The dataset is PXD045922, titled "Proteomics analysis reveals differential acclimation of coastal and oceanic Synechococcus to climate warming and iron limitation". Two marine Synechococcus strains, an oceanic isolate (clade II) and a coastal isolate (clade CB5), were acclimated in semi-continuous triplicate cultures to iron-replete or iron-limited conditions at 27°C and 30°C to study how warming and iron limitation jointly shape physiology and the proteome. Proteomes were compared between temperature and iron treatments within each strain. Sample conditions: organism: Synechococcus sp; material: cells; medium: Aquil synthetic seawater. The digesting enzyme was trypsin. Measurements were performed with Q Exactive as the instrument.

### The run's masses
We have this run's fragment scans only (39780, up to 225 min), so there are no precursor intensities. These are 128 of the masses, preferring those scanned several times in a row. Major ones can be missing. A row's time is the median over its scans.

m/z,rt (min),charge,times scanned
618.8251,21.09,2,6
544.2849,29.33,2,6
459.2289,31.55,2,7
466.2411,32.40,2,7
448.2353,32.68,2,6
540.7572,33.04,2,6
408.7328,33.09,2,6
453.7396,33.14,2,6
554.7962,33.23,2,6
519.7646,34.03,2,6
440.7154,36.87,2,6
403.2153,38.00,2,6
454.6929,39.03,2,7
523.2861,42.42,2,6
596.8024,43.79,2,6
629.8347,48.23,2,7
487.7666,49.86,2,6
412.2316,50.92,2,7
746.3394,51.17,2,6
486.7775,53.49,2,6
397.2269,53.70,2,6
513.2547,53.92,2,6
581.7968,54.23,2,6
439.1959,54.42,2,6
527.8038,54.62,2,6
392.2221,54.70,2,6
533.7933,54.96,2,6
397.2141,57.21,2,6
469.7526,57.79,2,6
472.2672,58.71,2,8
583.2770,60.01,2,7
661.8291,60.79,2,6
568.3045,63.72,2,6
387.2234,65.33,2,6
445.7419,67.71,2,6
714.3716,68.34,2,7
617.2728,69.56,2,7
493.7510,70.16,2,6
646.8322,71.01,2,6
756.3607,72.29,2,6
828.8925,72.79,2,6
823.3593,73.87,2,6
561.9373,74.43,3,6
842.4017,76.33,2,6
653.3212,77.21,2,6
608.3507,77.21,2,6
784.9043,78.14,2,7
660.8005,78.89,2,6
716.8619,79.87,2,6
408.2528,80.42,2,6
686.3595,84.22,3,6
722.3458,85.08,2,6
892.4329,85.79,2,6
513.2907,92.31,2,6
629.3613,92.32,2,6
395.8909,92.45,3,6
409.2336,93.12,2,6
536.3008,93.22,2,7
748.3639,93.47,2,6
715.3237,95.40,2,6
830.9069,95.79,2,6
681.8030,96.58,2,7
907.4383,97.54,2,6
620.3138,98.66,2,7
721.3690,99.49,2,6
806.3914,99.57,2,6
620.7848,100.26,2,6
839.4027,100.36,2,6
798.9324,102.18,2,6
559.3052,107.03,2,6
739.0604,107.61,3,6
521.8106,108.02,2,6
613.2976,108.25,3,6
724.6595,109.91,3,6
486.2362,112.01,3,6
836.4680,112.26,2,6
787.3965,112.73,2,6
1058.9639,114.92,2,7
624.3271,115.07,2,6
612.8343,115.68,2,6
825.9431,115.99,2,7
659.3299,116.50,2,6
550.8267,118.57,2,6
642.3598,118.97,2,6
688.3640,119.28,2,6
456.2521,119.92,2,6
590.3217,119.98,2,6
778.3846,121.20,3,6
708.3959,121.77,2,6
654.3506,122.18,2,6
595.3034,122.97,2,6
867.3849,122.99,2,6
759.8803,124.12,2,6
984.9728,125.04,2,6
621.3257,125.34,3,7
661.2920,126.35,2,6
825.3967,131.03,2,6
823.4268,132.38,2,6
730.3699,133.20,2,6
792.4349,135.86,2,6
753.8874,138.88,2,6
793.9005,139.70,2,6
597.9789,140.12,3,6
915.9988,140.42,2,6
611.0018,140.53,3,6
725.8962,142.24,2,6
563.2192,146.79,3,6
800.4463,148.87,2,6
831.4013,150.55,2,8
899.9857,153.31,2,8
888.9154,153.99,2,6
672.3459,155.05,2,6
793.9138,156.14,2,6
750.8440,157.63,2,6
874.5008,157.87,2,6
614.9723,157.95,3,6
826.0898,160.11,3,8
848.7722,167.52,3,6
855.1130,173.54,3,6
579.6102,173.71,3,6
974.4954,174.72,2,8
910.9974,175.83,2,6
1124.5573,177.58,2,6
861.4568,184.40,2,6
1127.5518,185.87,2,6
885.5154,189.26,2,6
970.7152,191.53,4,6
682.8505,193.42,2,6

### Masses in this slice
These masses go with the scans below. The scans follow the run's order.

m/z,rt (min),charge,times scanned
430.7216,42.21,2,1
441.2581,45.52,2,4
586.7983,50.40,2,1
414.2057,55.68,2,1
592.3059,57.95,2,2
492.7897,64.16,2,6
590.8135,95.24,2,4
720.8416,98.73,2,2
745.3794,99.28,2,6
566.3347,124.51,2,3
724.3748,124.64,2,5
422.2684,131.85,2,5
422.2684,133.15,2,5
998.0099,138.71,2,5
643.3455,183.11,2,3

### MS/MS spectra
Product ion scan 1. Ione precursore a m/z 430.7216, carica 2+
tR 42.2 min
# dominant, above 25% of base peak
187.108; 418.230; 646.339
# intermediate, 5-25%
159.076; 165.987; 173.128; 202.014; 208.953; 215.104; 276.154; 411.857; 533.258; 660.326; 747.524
Possible peptides: {"DVLDAAEK": "almost certain"}
Fragment annotation:
m/z 187.108: a2
m/z 215.104: b2
m/z 276.154: y2
m/z 418.230: y4
m/z 533.258: y5
m/z 646.339: y6

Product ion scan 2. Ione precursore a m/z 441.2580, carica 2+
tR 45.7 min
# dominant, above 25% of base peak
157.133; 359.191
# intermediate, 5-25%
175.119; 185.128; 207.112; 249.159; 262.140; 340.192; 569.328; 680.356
Possible peptides: {"ALQPLPDK": "highly likely"}
Fragment annotation:
m/z 157.133: a2
m/z 185.128: b2
m/z 262.140: y2
m/z 340.192: y6-H2O²⁺
m/z 359.191: y3
m/z 569.328: y5
m/z 680.356: y6-NH3

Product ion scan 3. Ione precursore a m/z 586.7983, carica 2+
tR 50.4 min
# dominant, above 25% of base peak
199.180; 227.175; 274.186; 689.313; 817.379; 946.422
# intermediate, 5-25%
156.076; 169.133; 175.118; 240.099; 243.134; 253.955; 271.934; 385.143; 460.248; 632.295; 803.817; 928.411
Possible peptides: {"LLEGAGGDADVR": "almost certain"}
Fragment annotation:
m/z 175.118: y1
m/z 199.180: a2
m/z 227.175: b2
m/z 243.134: internal LE
m/z 274.186: y2
m/z 460.248: y4
m/z 632.295: y6
m/z 689.313: y7
m/z 817.379: y9
m/z 928.411: y10-H2O
m/z 946.422: y10

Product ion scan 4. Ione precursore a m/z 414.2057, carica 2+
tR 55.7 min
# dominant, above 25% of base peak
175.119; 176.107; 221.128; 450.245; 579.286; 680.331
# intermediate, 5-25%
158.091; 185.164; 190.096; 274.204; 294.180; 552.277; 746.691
Possible peptides: {"FTEGAFR": "highly likely"}
Fragment annotation:
m/z 158.091: y1-NH3
m/z 175.119: y1
m/z 221.128: a2
m/z 450.245: y4
m/z 579.286: y5
m/z 680.331: y6

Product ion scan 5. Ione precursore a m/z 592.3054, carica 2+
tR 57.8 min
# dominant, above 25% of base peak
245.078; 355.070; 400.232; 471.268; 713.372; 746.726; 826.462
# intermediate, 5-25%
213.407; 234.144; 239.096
Possible peptides: {"EDILNQAPQR": "almost certain"}
Fragment annotation:
m/z 245.078: b2
m/z 400.232: y3
m/z 471.268: y4
m/z 713.372: y6
m/z 826.462: y7

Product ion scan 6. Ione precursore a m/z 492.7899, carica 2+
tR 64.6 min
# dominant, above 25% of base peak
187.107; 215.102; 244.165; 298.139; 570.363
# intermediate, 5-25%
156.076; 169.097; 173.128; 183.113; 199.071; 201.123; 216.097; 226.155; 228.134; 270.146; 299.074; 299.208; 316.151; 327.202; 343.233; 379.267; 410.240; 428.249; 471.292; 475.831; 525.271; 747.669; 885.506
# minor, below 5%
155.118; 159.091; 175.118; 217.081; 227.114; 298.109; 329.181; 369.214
Possible peptides: {"VDTVVGAVPK": "almost certain"}
Fragment annotation:
m/z 173.128: internal TV-CO
m/z 183.113: internal TV-H2O
m/z 187.107: a2
m/z 199.071: internal DT-H2O
m/z 201.123: internal TV
m/z 215.102: b2
m/z 217.081: internal DT
m/z 226.155: y2-H2O
m/z 228.134: internal VGA
m/z 244.165: y2
m/z 298.139: b3-H2O
m/z 316.151: b3
m/z 327.202: internal VVGA
m/z 343.233: y3
m/z 471.292: y5
m/z 570.363: y6
m/z 885.506: y9

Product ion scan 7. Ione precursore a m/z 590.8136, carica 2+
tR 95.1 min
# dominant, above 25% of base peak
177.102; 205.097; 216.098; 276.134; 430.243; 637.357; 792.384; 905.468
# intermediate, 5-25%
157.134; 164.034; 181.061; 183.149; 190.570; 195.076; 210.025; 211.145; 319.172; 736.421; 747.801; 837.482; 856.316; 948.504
Possible peptides: {"SQQTVETFLK": "highly likely"}
Fragment annotation:
m/z 216.098: b2
m/z 637.357: y5
m/z 736.421: y6
m/z 837.482: y7
m/z 948.504: y8-NH3

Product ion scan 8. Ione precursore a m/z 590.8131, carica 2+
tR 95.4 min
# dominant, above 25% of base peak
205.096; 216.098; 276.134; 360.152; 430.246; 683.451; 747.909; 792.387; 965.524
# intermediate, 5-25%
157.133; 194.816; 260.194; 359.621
Possible peptides: {"SQQTVETFLK": "about even"}
Fragment annotation:
m/z 216.098: b2
m/z 260.194: y2
m/z 965.524: y8

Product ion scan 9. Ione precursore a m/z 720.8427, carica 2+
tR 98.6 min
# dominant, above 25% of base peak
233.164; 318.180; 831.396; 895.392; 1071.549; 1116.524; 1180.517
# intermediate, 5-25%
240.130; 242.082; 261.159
Possible peptides: {"FIGLDGDSVTM(ox)NR": "highly likely"}
Fragment annotation:
m/z 233.164: a2
m/z 261.159: b2
m/z 318.180: b3
m/z 831.396: y8-CH4SO
m/z 895.392: y8
m/z 1116.524: y11-CH4SO
m/z 1180.517: y11

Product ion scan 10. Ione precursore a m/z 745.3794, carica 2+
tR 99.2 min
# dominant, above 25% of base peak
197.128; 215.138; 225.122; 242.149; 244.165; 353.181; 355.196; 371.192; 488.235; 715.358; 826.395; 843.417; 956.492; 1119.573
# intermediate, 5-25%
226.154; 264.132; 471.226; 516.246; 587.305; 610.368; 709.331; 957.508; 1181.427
Possible peptides: {"ELQYLQGAVDEPK": "almost certain"}
Fragment annotation:
m/z 215.138: a2
m/z 225.122: b2-H2O
m/z 226.154: y2-H2O
m/z 242.149: internal LQ
m/z 244.165: y2
m/z 353.181: b3-H2O
m/z 355.196: y3-H2O
m/z 371.192: b3
m/z 488.235: y4
m/z 516.246: b4-H2O
m/z 587.305: y5
m/z 715.358: y7
m/z 826.395: y8-NH3
m/z 843.417: y8
m/z 956.492: y9
m/z 1119.573: y10

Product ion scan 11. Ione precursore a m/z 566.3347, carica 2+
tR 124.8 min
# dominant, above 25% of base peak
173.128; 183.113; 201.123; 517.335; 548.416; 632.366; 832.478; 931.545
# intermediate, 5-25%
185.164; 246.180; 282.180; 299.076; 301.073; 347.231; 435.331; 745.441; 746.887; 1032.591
Possible peptides: {"VTVSLDGLTVK": "almost certain"}
Fragment annotation:
m/z 173.128: a2
m/z 183.113: b2-H2O
m/z 201.123: b2
m/z 246.180: y2
m/z 282.180: b3-H2O
m/z 347.231: y3
m/z 517.335: y5
m/z 632.366: y6
m/z 745.441: y7
m/z 832.478: y8
m/z 931.545: y9
m/z 1032.591: y10

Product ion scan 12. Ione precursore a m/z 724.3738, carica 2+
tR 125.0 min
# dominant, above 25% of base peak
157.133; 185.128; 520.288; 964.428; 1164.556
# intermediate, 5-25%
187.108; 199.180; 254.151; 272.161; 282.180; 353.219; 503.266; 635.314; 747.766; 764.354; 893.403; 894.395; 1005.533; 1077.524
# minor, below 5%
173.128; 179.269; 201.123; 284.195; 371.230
Possible peptides: {"ALVSLAEEDPTFR": "almost certain"}
Fragment annotation:
m/z 157.133: a2
m/z 173.128: internal SL-CO
m/z 185.128: b2
m/z 187.108: internal VS
m/z 201.123: internal SL
m/z 254.151: internal SLA-H2O
m/z 272.161: internal SLA
m/z 284.195: b3
m/z 353.219: b4-H2O
m/z 371.230: b4
m/z 503.266: y4-NH3
m/z 520.288: y4
m/z 635.314: y5
m/z 764.354: y6
m/z 893.403: y7
m/z 964.428: y8
m/z 1077.524: y9
m/z 1164.556: y10

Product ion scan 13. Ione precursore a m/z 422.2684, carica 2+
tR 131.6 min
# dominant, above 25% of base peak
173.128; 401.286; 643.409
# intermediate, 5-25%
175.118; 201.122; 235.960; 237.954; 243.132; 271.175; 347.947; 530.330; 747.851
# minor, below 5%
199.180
Possible peptides: {"LSLEILR": "almost certain"}
Fragment annotation:
m/z 173.128: a2
m/z 175.118: y1
m/z 201.122: b2
m/z 243.132: internal LE
m/z 271.175: y2-NH3
m/z 401.286: y3
m/z 530.330: y4
m/z 643.409: y5

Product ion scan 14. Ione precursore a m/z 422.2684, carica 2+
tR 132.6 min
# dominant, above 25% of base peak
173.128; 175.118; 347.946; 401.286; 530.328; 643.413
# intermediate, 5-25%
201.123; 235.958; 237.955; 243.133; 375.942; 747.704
The same precursor as scan 13. The peaks in common include scan 13's b2, y1, y3, y4 and y5.
Possible peptides: {"LSLEILR": "almost certain"}
Fragment annotation:
m/z 173.128: a2
m/z 175.118: y1
m/z 201.123: b2
m/z 243.133: internal LE
m/z 401.286: y3
m/z 530.328: y4
m/z 643.413: y5

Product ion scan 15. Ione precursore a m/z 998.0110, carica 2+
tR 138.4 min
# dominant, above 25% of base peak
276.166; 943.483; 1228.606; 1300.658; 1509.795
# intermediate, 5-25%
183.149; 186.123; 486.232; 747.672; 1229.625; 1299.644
Possible peptides: {"NVTGNPLAGIDPNEIVDTR": "highly likely"}
Fragment annotation:
m/z 186.123: a2
m/z 276.166: y2
m/z 486.232: b5
m/z 943.483: y8
m/z 1228.606: y11
m/z 1299.644: y12
m/z 1300.658: y12 M+1
m/z 1509.795: y14

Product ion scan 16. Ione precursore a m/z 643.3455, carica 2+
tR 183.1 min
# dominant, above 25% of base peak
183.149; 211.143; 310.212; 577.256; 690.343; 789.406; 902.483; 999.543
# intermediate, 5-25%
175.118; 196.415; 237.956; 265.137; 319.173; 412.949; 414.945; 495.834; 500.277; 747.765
Possible peptides: {"(ac)-MIPIVIEESGR": "almost certain"}
Fragment annotation:
m/z 175.118: y1
m/z 183.149: internal IP-CO
m/z 211.143: internal IP
m/z 310.212: internal PIV
m/z 319.173: y3
m/z 500.277: y9²⁺
m/z 577.256: y5
m/z 690.343: y6
m/z 789.406: y7
m/z 902.483: y8
m/z 999.543: y9

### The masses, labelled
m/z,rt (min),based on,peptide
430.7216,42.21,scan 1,DVLDAAEK
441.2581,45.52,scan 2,ALQPLPDK
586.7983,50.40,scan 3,LLEGAGGDADVR
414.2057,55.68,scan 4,FTEGAFR
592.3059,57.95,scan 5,EDILNQAPQR
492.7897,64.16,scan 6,VDTVVGAVPK
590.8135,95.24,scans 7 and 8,SQQTVETFLK
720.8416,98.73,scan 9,FIGLDGDSVTM(ox)NR
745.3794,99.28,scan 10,ELQYLQGAVDEPK
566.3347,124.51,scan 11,VTVSLDGLTVK
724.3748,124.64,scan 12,ALVSLAEEDPTFR
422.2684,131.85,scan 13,LSLEILR
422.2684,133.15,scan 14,LSLEILR
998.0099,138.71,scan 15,NVTGNPLAGIDPNEIVDTR
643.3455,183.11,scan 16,(ac)-MIPIVIEESGR